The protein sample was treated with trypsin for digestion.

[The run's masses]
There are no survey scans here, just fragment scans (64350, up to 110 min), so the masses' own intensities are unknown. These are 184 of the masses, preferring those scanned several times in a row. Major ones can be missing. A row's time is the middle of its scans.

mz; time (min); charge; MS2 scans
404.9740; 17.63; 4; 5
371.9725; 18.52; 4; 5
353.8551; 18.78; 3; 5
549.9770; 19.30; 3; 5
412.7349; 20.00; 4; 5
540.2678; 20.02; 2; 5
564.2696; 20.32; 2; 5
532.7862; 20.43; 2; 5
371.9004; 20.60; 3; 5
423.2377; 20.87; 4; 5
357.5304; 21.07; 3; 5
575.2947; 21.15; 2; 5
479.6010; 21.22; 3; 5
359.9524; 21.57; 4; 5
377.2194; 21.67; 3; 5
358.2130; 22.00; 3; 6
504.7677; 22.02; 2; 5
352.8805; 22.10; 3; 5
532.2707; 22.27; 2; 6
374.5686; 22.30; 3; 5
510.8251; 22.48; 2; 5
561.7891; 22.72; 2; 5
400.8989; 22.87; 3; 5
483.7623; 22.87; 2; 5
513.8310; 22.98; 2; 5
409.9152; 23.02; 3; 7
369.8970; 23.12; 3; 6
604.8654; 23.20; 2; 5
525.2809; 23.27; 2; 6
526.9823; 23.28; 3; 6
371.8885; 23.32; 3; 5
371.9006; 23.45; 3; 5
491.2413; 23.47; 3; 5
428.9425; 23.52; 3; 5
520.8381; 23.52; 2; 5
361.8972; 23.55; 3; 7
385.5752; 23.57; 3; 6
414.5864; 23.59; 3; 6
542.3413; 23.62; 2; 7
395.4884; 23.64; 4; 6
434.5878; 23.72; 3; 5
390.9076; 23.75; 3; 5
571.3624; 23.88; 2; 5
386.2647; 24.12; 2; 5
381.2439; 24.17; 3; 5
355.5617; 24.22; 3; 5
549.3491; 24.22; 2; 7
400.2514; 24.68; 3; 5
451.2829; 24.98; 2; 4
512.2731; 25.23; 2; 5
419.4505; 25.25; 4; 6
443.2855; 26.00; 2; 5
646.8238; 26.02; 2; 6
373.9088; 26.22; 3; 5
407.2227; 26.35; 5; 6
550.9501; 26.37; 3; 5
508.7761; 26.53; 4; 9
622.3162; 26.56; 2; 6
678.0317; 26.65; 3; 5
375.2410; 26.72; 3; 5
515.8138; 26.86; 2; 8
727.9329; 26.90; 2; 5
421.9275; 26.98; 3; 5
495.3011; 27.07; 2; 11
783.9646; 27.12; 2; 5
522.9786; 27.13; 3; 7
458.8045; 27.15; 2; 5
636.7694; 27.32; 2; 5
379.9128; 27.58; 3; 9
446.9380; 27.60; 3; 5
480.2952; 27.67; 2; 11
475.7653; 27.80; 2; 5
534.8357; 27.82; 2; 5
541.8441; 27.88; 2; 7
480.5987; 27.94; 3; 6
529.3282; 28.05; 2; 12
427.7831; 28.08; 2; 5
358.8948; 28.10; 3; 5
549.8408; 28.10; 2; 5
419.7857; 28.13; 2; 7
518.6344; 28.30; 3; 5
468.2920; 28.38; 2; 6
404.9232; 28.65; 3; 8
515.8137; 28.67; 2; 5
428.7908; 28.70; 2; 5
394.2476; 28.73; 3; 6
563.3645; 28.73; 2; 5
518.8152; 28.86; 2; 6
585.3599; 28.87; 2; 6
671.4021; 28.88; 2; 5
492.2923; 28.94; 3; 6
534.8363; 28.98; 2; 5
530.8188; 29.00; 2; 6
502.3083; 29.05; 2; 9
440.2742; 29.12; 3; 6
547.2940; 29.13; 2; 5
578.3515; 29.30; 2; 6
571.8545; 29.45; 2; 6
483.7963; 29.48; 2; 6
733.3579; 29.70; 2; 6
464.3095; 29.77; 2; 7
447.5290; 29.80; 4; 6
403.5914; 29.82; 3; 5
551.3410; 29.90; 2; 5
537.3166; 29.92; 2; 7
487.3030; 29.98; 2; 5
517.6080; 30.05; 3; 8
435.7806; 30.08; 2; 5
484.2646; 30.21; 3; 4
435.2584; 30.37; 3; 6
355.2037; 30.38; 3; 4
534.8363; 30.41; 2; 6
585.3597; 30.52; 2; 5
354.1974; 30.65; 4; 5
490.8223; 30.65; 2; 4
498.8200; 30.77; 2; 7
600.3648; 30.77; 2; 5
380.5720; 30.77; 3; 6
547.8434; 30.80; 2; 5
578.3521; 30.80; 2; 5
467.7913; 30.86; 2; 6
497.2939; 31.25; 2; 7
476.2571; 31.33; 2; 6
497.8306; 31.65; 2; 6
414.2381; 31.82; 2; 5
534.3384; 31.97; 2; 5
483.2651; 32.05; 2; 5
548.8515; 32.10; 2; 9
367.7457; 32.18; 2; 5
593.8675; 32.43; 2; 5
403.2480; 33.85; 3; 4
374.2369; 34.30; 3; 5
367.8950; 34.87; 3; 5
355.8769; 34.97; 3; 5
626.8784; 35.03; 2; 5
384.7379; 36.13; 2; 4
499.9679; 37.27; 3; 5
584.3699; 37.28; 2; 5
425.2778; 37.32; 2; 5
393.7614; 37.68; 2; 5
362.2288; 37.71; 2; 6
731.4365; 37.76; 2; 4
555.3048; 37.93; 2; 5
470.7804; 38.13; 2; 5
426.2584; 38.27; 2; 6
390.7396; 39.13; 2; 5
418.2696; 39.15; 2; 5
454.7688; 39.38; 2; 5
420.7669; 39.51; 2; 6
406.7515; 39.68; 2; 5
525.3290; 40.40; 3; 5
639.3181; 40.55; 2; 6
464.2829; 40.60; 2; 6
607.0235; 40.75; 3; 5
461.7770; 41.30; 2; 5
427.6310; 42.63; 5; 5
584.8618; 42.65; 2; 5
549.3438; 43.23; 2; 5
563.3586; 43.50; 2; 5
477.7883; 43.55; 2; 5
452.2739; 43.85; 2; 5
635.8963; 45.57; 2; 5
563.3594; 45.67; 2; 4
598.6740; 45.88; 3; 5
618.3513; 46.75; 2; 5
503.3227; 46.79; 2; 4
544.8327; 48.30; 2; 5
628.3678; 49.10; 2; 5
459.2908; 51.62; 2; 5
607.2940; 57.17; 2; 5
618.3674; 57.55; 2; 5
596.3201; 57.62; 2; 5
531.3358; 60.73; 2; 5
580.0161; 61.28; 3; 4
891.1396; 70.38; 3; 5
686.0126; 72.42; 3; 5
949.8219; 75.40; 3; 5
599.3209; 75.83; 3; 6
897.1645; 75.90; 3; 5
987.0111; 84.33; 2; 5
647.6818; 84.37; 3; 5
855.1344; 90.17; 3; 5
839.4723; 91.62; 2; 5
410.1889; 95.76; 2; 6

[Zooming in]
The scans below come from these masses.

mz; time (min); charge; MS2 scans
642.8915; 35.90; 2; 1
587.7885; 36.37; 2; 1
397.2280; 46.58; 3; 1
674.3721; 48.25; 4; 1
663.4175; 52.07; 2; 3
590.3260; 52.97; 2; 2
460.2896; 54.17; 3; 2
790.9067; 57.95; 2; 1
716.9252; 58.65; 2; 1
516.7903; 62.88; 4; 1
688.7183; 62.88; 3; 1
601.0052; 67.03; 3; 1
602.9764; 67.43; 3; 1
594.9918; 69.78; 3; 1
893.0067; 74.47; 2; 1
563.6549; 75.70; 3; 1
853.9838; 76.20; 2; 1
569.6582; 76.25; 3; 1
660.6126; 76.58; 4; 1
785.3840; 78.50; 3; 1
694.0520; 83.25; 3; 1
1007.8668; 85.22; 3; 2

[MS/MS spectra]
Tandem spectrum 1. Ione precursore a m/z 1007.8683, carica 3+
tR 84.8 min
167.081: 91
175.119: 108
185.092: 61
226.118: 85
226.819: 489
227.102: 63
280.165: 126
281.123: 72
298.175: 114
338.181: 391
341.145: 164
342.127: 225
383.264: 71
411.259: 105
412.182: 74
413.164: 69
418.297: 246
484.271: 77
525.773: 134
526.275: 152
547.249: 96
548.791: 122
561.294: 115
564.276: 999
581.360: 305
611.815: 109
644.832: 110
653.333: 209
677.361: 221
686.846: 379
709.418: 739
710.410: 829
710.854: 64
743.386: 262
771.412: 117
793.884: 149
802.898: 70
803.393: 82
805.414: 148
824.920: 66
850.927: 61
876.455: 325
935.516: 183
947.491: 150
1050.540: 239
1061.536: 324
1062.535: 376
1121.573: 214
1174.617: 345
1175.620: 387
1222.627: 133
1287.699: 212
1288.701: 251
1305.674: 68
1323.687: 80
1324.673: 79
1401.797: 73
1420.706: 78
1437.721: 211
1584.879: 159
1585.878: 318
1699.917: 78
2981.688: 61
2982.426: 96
Likeliest peptide: [TMTpro]-LYQPQ[Deamidated]DATTNPSLILNAAQIPEYR
Confidence in the match: favoured, 75%
Competing matches: [TMTpro]-LYQ[Deamidated]PQDATTNPSLILNAAQIPEYR (outside chance, 25%)
Too few site-determining ions to place the modification firmly.
Peak assignments under the best match: 564.276 y_4 | 709.418 b_3 | 338.181 y_2 | 1175.620 y_10 iso1 | 1062.535 y_9 iso1 | 1174.617 y_10 | 876.455 y_7 | 1061.536 y_9 | 581.360 b_2 | 1288.701 y_11 iso1 | 418.297 b_1 | 1050.540 b_6 | 342.127 internal-PQ[Deamidated]D | 677.361 y_5 | 1121.573 b_7 | 1287.699 y_11 | 1437.721 b_10 | 935.516 b_5 | 1584.879 y_14 | 947.491 y_8 | 805.414 y_6 | 1222.627 b_8 | 280.165 internal-PSL-H2O | 298.175 internal-PSL | 175.119 y_1 | 411.259 internal-PSLI | 547.249 y_4-NH3 | 167.081 internal-PS-H2O | 226.118 internal-QP | 413.164 internal-PQ[Deamidated]DA | 227.102 internal-PQ[Deamidated] | 185.092 internal-PS

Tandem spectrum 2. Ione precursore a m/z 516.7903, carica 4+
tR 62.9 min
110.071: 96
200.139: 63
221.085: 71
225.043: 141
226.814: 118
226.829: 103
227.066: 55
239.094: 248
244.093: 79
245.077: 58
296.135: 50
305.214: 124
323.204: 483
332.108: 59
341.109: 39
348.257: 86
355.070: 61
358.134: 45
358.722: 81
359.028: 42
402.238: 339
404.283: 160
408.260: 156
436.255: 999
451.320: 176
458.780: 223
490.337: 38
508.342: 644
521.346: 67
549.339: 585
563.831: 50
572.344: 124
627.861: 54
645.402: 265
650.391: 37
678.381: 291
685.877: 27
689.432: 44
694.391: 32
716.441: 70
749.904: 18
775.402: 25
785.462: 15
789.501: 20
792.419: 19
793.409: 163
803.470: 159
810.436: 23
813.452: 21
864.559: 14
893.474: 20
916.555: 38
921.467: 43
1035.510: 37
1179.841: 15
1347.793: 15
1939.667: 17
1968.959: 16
Likeliest peptide: [TMTpro]-MLEDQNLISAHGK[TMTpro]
Confidence in the match: secure, 99%
Peak assignments: 436.255 b_1 | 508.342 y_2 | 549.339 b_2 | 323.204 y_3²⁺ | 402.238 y_5²⁺ | 678.381 b_3 | 645.402 y_3 | 458.780 y_6²⁺ | 451.320 y_1 | 793.409 b_4 | 803.470 y_5 | 408.260 a_1 | 572.344 y_8²⁺ | 305.214 whole tag | 110.071 imm(H) | 358.722 y_4²⁺ | 244.093 internal-DQ | 716.441 y_4 | 521.346 a_2 | 245.077 internal-ED | 227.066 internal-ED-H2O | 627.861 y_9-NH3²⁺ | 296.135 internal-SAH | 563.831 y_8-NH3²⁺ | 358.134 internal-DQN | 921.467 b_5 | 916.555 y_6 | 1035.510 b_6 | 650.391 a_3 | 775.402 b_4-H2O | 893.474 a_5 | 785.462 y_5-H2O

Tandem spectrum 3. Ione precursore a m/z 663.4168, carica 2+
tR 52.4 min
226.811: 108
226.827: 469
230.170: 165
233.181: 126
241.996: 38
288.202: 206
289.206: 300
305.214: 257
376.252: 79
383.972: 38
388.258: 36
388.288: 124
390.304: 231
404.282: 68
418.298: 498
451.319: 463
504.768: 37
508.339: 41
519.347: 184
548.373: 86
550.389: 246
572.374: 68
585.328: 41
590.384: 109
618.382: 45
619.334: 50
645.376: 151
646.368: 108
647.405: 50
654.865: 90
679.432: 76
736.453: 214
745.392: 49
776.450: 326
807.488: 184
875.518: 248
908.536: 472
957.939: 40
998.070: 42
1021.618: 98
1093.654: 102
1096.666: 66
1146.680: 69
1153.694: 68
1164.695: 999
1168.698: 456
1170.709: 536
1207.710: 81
Likeliest peptide: [TMTpro]-ITAGEVK[TMTpro]
Confidence in the match: probable, 95%
Peak assignments: 418.298 b_1 | 908.536 y_6 | 451.319 y_1 | 776.450 b_5 | 305.214 whole tag | 875.518 b_6 | 550.389 y_2 | 390.304 a_1 | 736.453 y_4 | 519.347 b_2 | 807.488 y_5 | 590.384 b_3 | 679.432 y_3 | 572.374 b_3-H2O | 647.405 b_4

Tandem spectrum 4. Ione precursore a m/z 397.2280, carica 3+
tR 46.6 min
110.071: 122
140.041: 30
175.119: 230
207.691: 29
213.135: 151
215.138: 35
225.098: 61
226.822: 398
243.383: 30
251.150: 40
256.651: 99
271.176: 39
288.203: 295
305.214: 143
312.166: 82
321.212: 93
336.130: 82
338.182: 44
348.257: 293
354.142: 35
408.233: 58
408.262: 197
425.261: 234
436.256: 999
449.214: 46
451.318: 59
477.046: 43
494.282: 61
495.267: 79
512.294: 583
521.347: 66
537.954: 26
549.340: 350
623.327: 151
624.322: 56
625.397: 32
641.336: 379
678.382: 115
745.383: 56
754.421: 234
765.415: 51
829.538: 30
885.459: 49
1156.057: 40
Likeliest peptide: [TMTpro]-MLESHLR
Confidence in the match: secure, 99%
Peak assignments: 436.256 b_1 | 512.294 y_4 | 641.336 y_5 | 549.340 b_2 | 288.203 y_2 | 754.421 y_6 | 425.261 y_3 | 175.119 y_1 | 408.262 a_1 | 623.327 y_5-H2O | 213.135 y_3²⁺ | 305.214 whole tag | 110.071 imm(H) | 678.382 b_3 | 256.651 y_4²⁺ | 312.166 y_5-H2O²⁺ | 336.130 internal-ESH-H2O | 495.267 y_4-NH3 | 521.347 a_2 | 494.282 y_4-H2O | 225.098 internal-SH | 408.233 y_3-NH3 | 765.415 b_4 | 338.182 internal-SHL | 251.150 internal-HL | 271.176 y_2-NH3 | 354.142 internal-ESH

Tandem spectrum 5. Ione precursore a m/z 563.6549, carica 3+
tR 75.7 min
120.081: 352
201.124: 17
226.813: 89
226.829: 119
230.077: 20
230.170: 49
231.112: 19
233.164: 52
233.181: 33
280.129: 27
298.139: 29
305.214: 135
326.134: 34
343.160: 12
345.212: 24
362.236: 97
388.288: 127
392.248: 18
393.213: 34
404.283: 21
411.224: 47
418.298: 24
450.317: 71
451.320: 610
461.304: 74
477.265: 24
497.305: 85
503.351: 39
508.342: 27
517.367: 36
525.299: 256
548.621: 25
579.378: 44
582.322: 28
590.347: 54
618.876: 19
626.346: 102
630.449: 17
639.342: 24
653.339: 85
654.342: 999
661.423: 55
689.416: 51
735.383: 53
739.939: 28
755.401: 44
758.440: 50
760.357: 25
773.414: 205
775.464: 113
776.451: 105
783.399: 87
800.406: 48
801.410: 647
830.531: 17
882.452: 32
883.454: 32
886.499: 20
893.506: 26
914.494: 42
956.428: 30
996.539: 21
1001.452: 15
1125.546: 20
Likeliest peptide: [TMTpro]-GYEFIND[Dehydrated]IK[TMTpro]
Confidence in the match: probable, 90%
Peak assignments: 654.342 b_3 | 801.410 b_4 | 451.320 y_1 | 120.081 imm(F) | 525.299 b_2 | 773.414 a_4 | 305.214 whole tag | 775.464 y_4 | 626.346 a_3 | 362.236 b_1 | 783.399 b_4-H2O | 497.305 a_2 | 661.423 y_3 | 758.440 y_4-NH3 | 914.494 b_5 | 1125.546 b_7 | 886.499 a_5

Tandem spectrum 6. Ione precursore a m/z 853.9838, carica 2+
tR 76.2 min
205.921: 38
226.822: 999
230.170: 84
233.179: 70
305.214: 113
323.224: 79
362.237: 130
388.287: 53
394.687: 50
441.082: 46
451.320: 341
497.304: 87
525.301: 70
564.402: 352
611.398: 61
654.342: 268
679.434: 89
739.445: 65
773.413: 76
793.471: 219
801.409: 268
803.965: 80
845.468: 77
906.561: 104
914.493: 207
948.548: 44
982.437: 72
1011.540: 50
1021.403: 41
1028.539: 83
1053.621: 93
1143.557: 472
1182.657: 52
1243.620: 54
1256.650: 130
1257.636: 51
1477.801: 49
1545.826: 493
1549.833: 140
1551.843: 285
Relative to scan 5, this peptide measures about 18.01 Da heavier. Shared peaks include that scan's b_1, b_2, b_3, b_4, b_5 and y_1. Moved by the same mass: scan 5's b_7 to 1143.557, y_3 to 679.434, y_4 to 793.471.
Likeliest peptide: [TMTpro]-GYEFINDIK[TMTpro]
Confidence in the match: secure, 99%
Peak assignments: 1143.557 b_7 | 564.402 y_2 | 451.320 y_1 | 801.409 b_4 | 654.342 b_3 | 793.471 y_4 | 914.493 b_5 | 362.237 b_1 | 1256.650 b_8 | 305.214 whole tag | 906.561 y_5 | 1053.621 y_6 | 679.434 y_3 | 497.304 a_2 | 1028.539 b_6 | 845.468 parent-NH3²⁺ | 773.413 a_4 | 525.301 b_2 | 1182.657 y_7

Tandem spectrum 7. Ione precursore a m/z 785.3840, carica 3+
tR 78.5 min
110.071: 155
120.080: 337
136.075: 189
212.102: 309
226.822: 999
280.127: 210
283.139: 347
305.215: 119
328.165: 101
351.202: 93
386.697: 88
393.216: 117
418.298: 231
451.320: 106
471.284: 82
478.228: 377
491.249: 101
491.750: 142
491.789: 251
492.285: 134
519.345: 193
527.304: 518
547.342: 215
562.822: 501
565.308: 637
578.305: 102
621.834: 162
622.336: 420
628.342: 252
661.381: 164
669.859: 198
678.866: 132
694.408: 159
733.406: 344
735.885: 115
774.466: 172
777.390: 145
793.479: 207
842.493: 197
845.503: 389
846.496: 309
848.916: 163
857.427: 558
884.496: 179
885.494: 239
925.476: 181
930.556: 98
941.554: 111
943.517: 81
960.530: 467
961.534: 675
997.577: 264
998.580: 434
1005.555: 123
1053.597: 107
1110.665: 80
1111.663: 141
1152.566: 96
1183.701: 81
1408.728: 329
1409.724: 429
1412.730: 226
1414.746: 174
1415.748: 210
Likeliest peptide: [TMTpro]-INELAHAAMTNQDYPTFN
Confidence in the match: secure, 98%
Peak assignments: 857.427 b_13²⁺ | 527.304 b_7²⁺ | 562.822 b_8²⁺ | 845.503 b_5 | 478.228 y_4 | 120.080 imm(F) | 628.342 b_9²⁺ | 491.789 b_6²⁺ | 418.298 b_1 | 280.127 y_2 | 669.859 b_10-H2O²⁺ | 136.075 imm(Y) | 774.466 b_4 | 661.381 b_3 | 848.916 b_13-NH3²⁺ | 110.071 imm(H) | 678.866 b_10²⁺ | 305.215 whole tag | 735.885 b_11²⁺ | 1053.597 b_7

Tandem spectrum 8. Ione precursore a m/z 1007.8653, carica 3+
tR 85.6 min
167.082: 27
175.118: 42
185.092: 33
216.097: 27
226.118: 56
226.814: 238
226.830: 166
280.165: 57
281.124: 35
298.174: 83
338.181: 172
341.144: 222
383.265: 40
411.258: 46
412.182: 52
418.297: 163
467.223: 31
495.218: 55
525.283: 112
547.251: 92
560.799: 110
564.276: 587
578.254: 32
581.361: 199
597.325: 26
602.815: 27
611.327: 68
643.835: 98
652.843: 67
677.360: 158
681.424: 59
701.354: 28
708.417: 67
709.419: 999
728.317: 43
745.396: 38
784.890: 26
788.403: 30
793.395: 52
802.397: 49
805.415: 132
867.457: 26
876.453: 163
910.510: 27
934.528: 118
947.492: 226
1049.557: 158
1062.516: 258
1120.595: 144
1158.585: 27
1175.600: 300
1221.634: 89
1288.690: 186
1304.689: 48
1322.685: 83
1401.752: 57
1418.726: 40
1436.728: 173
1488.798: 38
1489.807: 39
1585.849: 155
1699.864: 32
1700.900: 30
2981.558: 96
Likeliest peptide: [TMTpro]-LYQPQDATTNPSLILN[Deamidated]AAQIPEYR
Confidence in the match: secure, 99%
Peak assignments: 709.419 b_3 | 564.276 y_4 | 1175.600 y_10 | 1062.516 y_9 | 947.492 y_8 | 341.144 internal-PQD | 581.361 b_2 | 1288.690 y_11 | 1436.728 b_10 | 338.181 y_2 | 876.453 y_7 | 418.297 b_1 | 677.360 y_5 | 1049.557 b_6 | 1585.849 y_14 | 1120.595 b_7 | 805.415 y_6 | 934.528 b_5 | 547.251 y_4-NH3 | 1221.634 b_8 | 298.174 internal-PSL | 1322.685 b_9 | 681.424 a_3 | 280.165 internal-PSL-H2O | 226.118 internal-QP | 412.182 internal-PQDA | 411.258 internal-PSLI | 175.118 y_1 | 1418.726 b_10-H2O | 1489.807 y_13 iso1 | 1488.798 y_13 | 185.092 internal-PS | 467.223 y_3 | 167.082 internal-PS-H2O | 1158.585 y_10-NH3 | 216.097 internal-TN

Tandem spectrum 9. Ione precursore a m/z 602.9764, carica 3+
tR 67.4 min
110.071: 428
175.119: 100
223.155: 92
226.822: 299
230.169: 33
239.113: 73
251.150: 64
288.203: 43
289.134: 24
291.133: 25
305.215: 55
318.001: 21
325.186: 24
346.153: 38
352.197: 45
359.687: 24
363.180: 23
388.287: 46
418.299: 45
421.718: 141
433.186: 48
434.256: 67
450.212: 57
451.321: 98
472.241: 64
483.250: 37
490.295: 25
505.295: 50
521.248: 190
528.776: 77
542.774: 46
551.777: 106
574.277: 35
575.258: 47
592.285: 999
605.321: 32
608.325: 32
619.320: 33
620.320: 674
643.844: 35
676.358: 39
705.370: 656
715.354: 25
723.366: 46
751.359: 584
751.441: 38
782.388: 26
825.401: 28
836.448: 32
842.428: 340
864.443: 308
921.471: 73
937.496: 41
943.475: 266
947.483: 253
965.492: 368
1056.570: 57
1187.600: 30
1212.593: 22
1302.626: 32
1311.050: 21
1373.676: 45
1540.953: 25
Likeliest peptide: [TMTpro]-EADMLTHIAASGMR
Confidence in the match: secure, 99%
Peak assignments: 592.285 y_6 | 620.320 b_3 | 705.370 y_7 | 751.359 b_4 | 110.071 imm(H) | 965.492 b_6 | 842.428 y_8 | 864.443 b_5 | 943.475 y_9 | 947.483 b_6-H2O | 521.248 y_5 | 421.718 y_8²⁺ | 551.777 b_7²⁺ | 175.119 y_1 | 223.155 internal-HI-CO | 239.113 internal-TH | 434.256 b_1 | 251.150 internal-HI | 472.241 y_9²⁺ | 450.212 y_4 | 305.215 whole tag | 505.295 b_2 | 433.186 y_4-NH3 | 575.258 y_6-NH3 | 723.366 a_4 | 542.774 b_7-H2O²⁺ | 1373.676 y_13 | 352.197 internal-LTH | 937.496 a_6 | 346.153 y_3-NH3 | 574.277 y_6-H2O | 643.844 b_9²⁺ | 836.448 a_5 | 1302.626 y_12 | 608.325 b_8²⁺ | 1187.600 y_11 | 825.401 y_8-NH3 | 289.134 y_2-NH3 | 363.180 y_3

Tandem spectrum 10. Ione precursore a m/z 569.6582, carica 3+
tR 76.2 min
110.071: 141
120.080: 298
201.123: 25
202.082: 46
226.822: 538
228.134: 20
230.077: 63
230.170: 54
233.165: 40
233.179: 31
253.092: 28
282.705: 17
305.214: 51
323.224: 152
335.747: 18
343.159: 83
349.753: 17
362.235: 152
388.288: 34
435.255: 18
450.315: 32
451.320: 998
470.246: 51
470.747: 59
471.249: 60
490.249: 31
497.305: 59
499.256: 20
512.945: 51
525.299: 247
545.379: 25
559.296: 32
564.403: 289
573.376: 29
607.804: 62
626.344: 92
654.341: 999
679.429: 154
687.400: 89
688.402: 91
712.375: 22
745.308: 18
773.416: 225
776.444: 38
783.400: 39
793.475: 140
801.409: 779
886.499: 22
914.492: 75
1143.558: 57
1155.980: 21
The same neutral mass as scan 6, in a different charge state and at about the same time. Shared peaks include that scan's b_3, b_4, b_5, b_7, y_1, y_2, y_3 and y_4.
Likeliest peptide: [TMTpro]-GYEFINDIK[TMTpro]
Confidence in the match: secure, 99%
Peak assignments: 654.341 b_3 | 451.320 y_1 | 801.409 b_4 | 120.080 imm(F) | 564.403 y_2 | 525.299 b_2 | 773.416 a_4 | 679.429 y_3 | 362.235 b_1 | 793.475 y_4 | 626.344 a_3 | 343.159 internal-IND | 914.492 b_5 | 230.077 internal-ND | 497.305 a_2 | 1143.558 b_7 | 305.214 whole tag | 202.082 internal-ND-CO | 783.400 b_4-H2O | 776.444 y_4-NH3 | 886.499 a_5 | 228.134 internal-IN | 282.705 y_2²⁺

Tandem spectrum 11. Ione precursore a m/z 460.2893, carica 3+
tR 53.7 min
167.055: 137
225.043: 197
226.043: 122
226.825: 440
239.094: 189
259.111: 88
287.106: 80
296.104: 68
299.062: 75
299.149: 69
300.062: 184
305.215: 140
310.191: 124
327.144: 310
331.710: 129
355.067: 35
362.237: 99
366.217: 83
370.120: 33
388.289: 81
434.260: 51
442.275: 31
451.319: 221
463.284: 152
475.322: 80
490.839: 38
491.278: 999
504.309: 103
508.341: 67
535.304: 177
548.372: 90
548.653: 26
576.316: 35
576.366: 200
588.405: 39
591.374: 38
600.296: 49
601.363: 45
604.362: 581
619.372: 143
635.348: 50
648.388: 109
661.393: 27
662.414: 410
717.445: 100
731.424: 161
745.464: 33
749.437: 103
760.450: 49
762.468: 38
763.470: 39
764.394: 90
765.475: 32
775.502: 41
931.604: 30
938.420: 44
Likeliest peptide: [TMTpro]-ALDINPK[TMTpro]
Confidence in the match: favoured, 75%
Competing matches: [TMTpro]-ADLINPK[TMTpro] (outside chance, 10%)
These differ by one swap of neighbours.
Peak assignments under the best match: 604.362 b_3 | 662.414 y_3 | 451.319 y_1 | 576.366 a_3 | 305.215 whole tag | 331.710 y_3²⁺ | 717.445 b_4 | 548.372 y_2 | 775.502 y_4

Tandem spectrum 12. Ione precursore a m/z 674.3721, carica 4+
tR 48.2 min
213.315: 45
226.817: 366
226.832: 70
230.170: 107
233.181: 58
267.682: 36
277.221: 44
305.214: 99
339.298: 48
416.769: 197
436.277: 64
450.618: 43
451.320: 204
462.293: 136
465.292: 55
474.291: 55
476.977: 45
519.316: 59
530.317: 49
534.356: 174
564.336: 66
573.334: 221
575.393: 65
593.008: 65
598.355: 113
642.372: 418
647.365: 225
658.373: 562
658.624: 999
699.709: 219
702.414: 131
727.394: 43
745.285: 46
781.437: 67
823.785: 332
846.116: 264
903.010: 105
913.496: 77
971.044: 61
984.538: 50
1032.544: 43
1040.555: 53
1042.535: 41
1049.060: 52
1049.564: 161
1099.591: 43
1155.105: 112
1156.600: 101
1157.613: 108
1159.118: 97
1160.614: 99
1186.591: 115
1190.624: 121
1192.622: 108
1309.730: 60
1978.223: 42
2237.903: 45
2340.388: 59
Likeliest peptide: [TMTpro]-K[TMTpro]ADNIRNPAESYEM[Oxidation]K[TMTpro]
Confidence in the match: secure, 99%
Peak assignments: 658.624 parent-CH4SO⁴⁺ iso1 | 658.373 parent-CH4SO⁴⁺ | 573.334 b_10³⁺ | 699.709 b_13³⁺ | 451.320 y_1 | 534.356 y_2-CH4SO | 462.293 b_3²⁺ | 702.414 b_7-NH3²⁺ | 598.355 y_2 | 903.010 b_11²⁺ | 305.214 whole tag | 913.496 y_5-CH4SO | 436.277 b_6³⁺ | 519.316 b_4²⁺ | 474.291 b_7³⁺ | 1040.555 b_13-NH3²⁺ | 1049.060 b_13²⁺ | 984.538 b_12²⁺ | 530.317 b_9³⁺ | 727.394 y_3 | 1042.535 y_6-CH4SO

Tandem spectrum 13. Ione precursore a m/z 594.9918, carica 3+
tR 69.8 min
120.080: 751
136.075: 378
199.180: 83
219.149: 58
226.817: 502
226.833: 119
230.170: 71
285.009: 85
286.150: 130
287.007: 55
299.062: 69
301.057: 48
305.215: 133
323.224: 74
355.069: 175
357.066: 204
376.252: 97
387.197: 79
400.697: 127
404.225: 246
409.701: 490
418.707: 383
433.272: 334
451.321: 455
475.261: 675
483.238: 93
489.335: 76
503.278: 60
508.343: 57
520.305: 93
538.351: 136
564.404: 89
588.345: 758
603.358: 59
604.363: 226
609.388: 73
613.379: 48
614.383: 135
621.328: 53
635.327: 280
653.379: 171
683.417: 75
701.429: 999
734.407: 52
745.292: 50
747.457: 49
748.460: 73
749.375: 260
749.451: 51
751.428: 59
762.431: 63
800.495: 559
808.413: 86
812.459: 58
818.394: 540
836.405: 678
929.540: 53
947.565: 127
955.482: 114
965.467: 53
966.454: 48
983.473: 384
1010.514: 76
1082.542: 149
Likeliest peptide: [TMTpro]-QSDNSFVLLATQR
Confidence in the match: secure, 99%
Peak assignments: 701.429 y_6 | 588.345 y_5 | 120.080 imm(F) | 836.405 b_5 | 475.261 y_4 | 800.495 y_7 | 818.394 b_5-H2O | 983.473 b_6 | 433.272 b_1 | 635.327 b_3 | 749.375 b_4 | 404.225 y_3 | 1082.542 b_7 | 305.215 whole tag | 286.150 y_2-NH3 | 947.565 y_8 | 955.482 a_6 | 520.305 b_2 | 808.413 a_5 | 387.197 y_3-NH3 | 683.417 y_6-H2O | 503.278 b_2-NH3 | 965.467 b_6-H2O | 966.454 b_6-NH3

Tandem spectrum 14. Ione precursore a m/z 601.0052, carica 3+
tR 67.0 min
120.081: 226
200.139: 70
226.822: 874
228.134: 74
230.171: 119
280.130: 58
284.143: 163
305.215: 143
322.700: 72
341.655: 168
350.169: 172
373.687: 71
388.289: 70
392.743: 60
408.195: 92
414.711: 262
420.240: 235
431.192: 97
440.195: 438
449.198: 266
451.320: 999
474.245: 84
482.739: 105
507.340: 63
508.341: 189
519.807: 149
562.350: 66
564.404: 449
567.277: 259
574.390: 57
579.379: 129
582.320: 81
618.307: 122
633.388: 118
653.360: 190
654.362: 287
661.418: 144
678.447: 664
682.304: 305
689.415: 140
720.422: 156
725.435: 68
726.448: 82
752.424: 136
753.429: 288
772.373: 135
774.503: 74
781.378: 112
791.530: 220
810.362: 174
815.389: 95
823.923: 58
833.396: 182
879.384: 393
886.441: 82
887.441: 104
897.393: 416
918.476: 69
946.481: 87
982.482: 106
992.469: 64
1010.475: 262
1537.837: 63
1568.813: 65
Likeliest peptide: [TMTpro]-DM[Oxidation]DQSLINLK[TMTpro]
Confidence in the match: secure, 99%
Peak assignments: 451.320 y_1 | 678.447 y_3 | 564.404 y_2 | 897.393 b_5 | 879.384 b_5-H2O | 682.304 b_3 | 1010.475 b_6 | 567.277 b_2 | 420.240 b_1 | 791.530 y_4 | 833.396 b_5-CH4SO | 810.362 b_4 | 661.418 y_3-NH3 | 305.215 whole tag | 618.307 b_3-CH4SO | 982.482 a_6 | 946.481 b_6-CH4SO | 774.503 y_4-NH3 | 992.469 b_6-H2O

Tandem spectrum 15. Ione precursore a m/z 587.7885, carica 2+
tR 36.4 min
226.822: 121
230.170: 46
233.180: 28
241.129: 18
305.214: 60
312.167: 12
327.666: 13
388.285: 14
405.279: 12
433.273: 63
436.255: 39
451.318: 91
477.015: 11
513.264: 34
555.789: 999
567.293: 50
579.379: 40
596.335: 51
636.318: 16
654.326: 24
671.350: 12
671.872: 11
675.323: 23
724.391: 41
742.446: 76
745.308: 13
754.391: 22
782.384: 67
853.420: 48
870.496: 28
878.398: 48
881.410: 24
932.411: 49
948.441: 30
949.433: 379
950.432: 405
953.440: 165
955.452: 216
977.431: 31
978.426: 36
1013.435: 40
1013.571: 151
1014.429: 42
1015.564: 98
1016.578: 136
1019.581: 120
Likeliest peptide: [TMTpro]-MMSQAM[Oxidation]R
Confidence in the match: probable, 90%
Peak assignments: 555.789 parent-CH4SO²⁺ | 782.384 b_4 | 305.214 whole tag | 567.293 b_2 | 853.420 b_5 | 436.255 b_1 | 654.326 b_3 | 675.323 y_6-CH4SO | 754.391 a_4 | 636.318 b_3-H2O

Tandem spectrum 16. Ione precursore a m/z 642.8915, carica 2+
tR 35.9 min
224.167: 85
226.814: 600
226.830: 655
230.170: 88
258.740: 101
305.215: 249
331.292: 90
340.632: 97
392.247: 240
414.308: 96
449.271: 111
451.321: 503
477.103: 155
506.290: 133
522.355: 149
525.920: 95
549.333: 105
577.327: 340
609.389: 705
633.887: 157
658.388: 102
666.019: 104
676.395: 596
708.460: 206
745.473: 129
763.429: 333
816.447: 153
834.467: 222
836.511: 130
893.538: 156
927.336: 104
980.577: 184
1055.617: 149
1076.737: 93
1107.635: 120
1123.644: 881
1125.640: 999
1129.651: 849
Likeliest peptide: [TMTpro]-SGGAVSAK[TMTpro]
Confidence in the match: secure, 99%
Peak assignments: 609.389 y_3 | 676.395 b_5 | 451.321 y_1 | 577.327 b_4 | 763.429 b_6 | 305.215 whole tag | 392.247 b_1 | 834.467 b_7 | 708.460 y_4 | 633.887 parent-H2O²⁺ | 893.538 y_7 | 522.355 y_2 | 506.290 b_3 | 836.511 y_6 | 449.271 b_2 | 549.333 a_4 | 658.388 b_5-H2O

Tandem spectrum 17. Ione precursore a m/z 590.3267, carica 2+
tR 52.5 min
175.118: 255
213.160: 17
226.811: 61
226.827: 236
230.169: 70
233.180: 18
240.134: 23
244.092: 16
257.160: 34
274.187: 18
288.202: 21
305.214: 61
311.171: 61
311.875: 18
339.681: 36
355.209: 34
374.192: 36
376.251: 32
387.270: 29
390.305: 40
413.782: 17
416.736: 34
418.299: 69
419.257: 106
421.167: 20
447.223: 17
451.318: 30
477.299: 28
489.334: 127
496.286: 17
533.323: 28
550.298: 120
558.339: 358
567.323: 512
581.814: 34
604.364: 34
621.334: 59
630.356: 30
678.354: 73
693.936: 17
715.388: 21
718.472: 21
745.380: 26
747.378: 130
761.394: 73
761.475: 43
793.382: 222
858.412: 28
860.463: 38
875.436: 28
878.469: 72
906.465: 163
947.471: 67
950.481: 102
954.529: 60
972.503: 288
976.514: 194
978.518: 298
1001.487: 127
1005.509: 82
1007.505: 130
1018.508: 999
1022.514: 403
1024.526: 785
Likeliest peptide: [TMTpro]-NMAGS[Formyl]LVR
Confidence in the match: probable, 90%
Peak assignments: 175.118 y_1 | 793.382 b_5 | 906.465 b_6 | 550.298 b_2 | 419.257 b_1 | 678.354 b_4 | 761.394 y_7 | 878.469 a_6 | 305.214 whole tag | 621.334 b_3 | 257.160 y_2-NH3 | 581.814 parent-NH3²⁺ | 630.356 y_6 | 387.270 y_3 | 274.187 y_2

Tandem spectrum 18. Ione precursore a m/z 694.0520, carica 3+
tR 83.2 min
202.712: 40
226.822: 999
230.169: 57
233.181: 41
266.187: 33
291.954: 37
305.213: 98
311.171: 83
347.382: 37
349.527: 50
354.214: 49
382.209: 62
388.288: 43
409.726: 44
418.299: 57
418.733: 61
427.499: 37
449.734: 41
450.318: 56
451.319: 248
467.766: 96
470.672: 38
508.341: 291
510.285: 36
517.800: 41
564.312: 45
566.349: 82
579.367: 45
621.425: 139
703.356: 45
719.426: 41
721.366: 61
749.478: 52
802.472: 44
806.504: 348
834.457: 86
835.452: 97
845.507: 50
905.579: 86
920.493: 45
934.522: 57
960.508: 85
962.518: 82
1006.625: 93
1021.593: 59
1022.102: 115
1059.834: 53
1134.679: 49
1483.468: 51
Likeliest peptide: no confident match

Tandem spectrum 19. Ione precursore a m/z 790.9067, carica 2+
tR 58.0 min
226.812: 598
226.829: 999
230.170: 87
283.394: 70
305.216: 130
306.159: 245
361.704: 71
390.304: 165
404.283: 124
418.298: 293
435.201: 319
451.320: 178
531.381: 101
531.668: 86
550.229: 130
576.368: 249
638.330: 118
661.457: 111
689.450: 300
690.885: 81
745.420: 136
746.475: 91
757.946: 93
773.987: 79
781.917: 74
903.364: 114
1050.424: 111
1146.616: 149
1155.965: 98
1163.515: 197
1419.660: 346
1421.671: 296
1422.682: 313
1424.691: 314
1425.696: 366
Likeliest peptide: [TMTpro]-IIFHSEDEMR
Confidence in the match: secure, 99%
Peak assignments: 435.201 y_3 | 418.298 b_1 | 306.159 y_2 | 1163.515 y_9 | 390.304 a_1 | 1146.616 b_7 | 305.216 whole tag | 550.229 y_4 | 638.330 b_8²⁺ | 903.364 y_7 | 1050.424 y_8 | 531.381 b_2

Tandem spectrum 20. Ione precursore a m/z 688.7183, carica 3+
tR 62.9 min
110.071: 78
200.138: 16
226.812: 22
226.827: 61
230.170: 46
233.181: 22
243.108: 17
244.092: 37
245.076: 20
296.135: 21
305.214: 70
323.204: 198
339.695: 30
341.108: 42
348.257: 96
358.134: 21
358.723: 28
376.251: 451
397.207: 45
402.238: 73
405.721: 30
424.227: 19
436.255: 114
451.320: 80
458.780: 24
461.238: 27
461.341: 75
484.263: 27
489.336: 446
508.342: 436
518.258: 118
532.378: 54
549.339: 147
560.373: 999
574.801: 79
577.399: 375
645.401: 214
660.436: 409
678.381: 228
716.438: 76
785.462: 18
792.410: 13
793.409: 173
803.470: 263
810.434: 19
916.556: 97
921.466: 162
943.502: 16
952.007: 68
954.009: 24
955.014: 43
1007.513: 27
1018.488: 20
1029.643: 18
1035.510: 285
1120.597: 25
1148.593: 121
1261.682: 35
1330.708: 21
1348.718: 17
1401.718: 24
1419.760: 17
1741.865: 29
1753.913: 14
The same neutral mass as scan 2, at another charge and at about the same time. The peaks in common include that scan's y_3, y_3²⁺, y_4, y_4²⁺, y_5, y_5²⁺, y_6 and y_6²⁺.
Likeliest peptide: [TMTpro]-MLEDQNLISAHGK[TMTpro]
Confidence in the match: secure, 99%
Peak assignments: 508.342 y_2 | 1035.510 b_6 | 803.470 y_5 | 678.381 b_3 | 645.401 y_3 | 323.204 y_3²⁺ | 793.409 b_4 | 921.466 b_5 | 549.339 b_2 | 1148.593 b_7 | 436.255 b_1 | 916.556 y_6 | 451.320 y_1 | 110.071 imm(H) | 716.438 y_4 | 402.238 y_5²⁺ | 305.214 whole tag | 244.092 internal-DQ | 1261.682 b_8 | 358.723 y_4²⁺ | 1007.513 a_6 | 1120.597 a_7 | 458.780 y_6²⁺ | 296.135 internal-SAH | 1330.708 b_9-H2O | 358.134 internal-DQN | 1018.488 b_6-NH3 | 245.076 internal-ED | 1029.643 y_7 | 785.462 y_5-H2O | 1348.718 b_9 | 243.108 internal-QN | 1419.760 b_10

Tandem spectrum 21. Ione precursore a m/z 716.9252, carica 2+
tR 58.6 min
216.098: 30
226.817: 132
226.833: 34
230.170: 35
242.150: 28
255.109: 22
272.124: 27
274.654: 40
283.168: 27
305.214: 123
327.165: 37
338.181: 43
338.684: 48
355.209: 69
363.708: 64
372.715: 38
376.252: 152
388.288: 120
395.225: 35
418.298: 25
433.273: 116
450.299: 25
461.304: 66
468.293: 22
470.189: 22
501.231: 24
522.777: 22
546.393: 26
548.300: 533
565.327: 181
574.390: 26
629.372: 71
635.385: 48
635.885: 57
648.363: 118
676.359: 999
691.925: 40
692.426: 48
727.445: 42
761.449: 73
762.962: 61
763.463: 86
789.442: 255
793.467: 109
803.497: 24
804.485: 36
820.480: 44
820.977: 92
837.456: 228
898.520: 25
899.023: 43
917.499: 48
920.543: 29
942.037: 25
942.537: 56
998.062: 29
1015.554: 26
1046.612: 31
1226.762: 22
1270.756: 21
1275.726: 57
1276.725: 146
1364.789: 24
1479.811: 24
Likeliest peptide: none found

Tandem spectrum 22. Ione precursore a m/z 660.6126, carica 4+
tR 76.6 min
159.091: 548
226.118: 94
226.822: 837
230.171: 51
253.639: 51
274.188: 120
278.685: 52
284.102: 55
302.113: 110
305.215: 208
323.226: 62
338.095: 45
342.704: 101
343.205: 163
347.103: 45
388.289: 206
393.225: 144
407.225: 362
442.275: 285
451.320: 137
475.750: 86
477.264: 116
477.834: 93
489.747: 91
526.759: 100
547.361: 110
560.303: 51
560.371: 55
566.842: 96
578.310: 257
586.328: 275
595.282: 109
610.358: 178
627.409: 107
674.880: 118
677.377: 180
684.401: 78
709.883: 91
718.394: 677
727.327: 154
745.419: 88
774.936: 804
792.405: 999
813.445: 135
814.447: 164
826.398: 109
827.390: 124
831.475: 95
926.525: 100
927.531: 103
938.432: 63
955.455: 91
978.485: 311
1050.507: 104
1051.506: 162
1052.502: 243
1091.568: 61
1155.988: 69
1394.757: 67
Likeliest peptide: [TMTpro]-GDTVDWILSESNK[TMTpro]PTVNR
Confidence in the match: secure, 99%
Peak assignments: 792.405 b_5 | 774.936 y_11²⁺ | 718.394 y_10²⁺ | 159.091 imm(W) | 978.485 b_6 | 586.328 y_5 | 578.310 b_3 | 305.215 whole tag | 677.377 b_4 | 610.358 y_8²⁺ | 674.880 y_9²⁺ | 477.264 b_2 | 302.113 internal-DW | 566.842 y_7²⁺ | 831.475 y_12²⁺ | 709.883 y_10-NH3²⁺ | 1091.568 b_7 | 560.303 b_3-H2O
Probable co-eluting peptide: [TMTpro]-HIEELPQVMSDAFR, 3+, precursor 659.35. Ions: 393.225 y_3 | 595.282 y_5 | 684.401 b_3 | 813.445 b_4 | 926.525 b_5 | 1050.507 y_9

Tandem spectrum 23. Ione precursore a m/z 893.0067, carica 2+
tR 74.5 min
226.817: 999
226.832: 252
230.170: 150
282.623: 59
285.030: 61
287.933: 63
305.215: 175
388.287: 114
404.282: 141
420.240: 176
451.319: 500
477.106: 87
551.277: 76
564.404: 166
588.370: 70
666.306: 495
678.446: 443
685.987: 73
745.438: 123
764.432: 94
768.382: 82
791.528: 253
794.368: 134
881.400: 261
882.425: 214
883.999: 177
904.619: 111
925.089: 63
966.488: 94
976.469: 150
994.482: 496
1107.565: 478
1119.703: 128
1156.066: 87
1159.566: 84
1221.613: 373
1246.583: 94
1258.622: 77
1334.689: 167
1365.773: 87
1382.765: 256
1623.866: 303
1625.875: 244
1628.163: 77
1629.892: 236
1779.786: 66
Against scan 14, this peptide measures about 15.99 Da lighter. Recurring here: that scan's b_1, y_1, y_2, y_3 and y_4. Moved by the same mass: scan 14's b_2 to 551.277, b_3 to 666.306, b_4 to 794.368, b_5 to 881.400, b_6 to 994.482.
Likeliest peptide: [TMTpro]-DMDQSLINLK[TMTpro]
Confidence in the match: secure, 99%
Peak assignments: 451.319 y_1 | 994.482 b_6 | 666.306 b_3 | 1107.565 b_7 | 678.446 y_3 | 1221.613 b_8 | 881.400 b_5 | 791.528 y_4 | 883.999 parent-H2O²⁺ | 420.240 b_1 | 305.215 whole tag | 1334.689 b_9 | 564.404 y_2 | 976.469 b_6-H2O | 794.368 b_4 | 1119.703 y_7 | 904.619 y_5 | 966.488 a_6 | 1365.773 y_9 | 551.277 b_2

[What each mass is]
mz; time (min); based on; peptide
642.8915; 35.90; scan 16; [TMTpro]-SGGAVSAK[TMTpro]
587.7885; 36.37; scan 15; [TMTpro]-MMSQAM[Oxidation]R
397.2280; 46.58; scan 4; [TMTpro]-MLESHLR
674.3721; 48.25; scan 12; [TMTpro]-K[TMTpro]ADNIRNPAESYEM[Oxidation]K[TMTpro]
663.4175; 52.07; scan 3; [TMTpro]-ITAGEVK[TMTpro]
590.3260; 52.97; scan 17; [TMTpro]-NMAGS[Formyl]LVR
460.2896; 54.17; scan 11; [TMTpro]-ALDINPK[TMTpro] (uncertain)
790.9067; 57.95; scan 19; [TMTpro]-IIFHSEDEMR
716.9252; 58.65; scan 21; unlabelled
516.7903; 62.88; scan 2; [TMTpro]-MLEDQNLISAHGK[TMTpro]
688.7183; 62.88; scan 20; [TMTpro]-MLEDQNLISAHGK[TMTpro]
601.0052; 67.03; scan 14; [TMTpro]-DM[Oxidation]DQSLINLK[TMTpro]
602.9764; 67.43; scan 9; [TMTpro]-EADMLTHIAASGMR
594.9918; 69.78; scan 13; [TMTpro]-QSDNSFVLLATQR
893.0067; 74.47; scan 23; [TMTpro]-DMDQSLINLK[TMTpro]
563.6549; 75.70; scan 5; [TMTpro]-GYEFIND[Dehydrated]IK[TMTpro]
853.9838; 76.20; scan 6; [TMTpro]-GYEFINDIK[TMTpro]
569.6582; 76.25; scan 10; [TMTpro]-GYEFINDIK[TMTpro]
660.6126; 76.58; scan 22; [TMTpro]-GDTVDWILSESNK[TMTpro]PTVNR
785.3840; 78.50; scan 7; [TMTpro]-INELAHAAMTNQDYPTFN
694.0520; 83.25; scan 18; unlabelled
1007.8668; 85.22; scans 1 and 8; [TMTpro]-LYQPQDATTNPSLILN[Deamidated]AAQIPEYR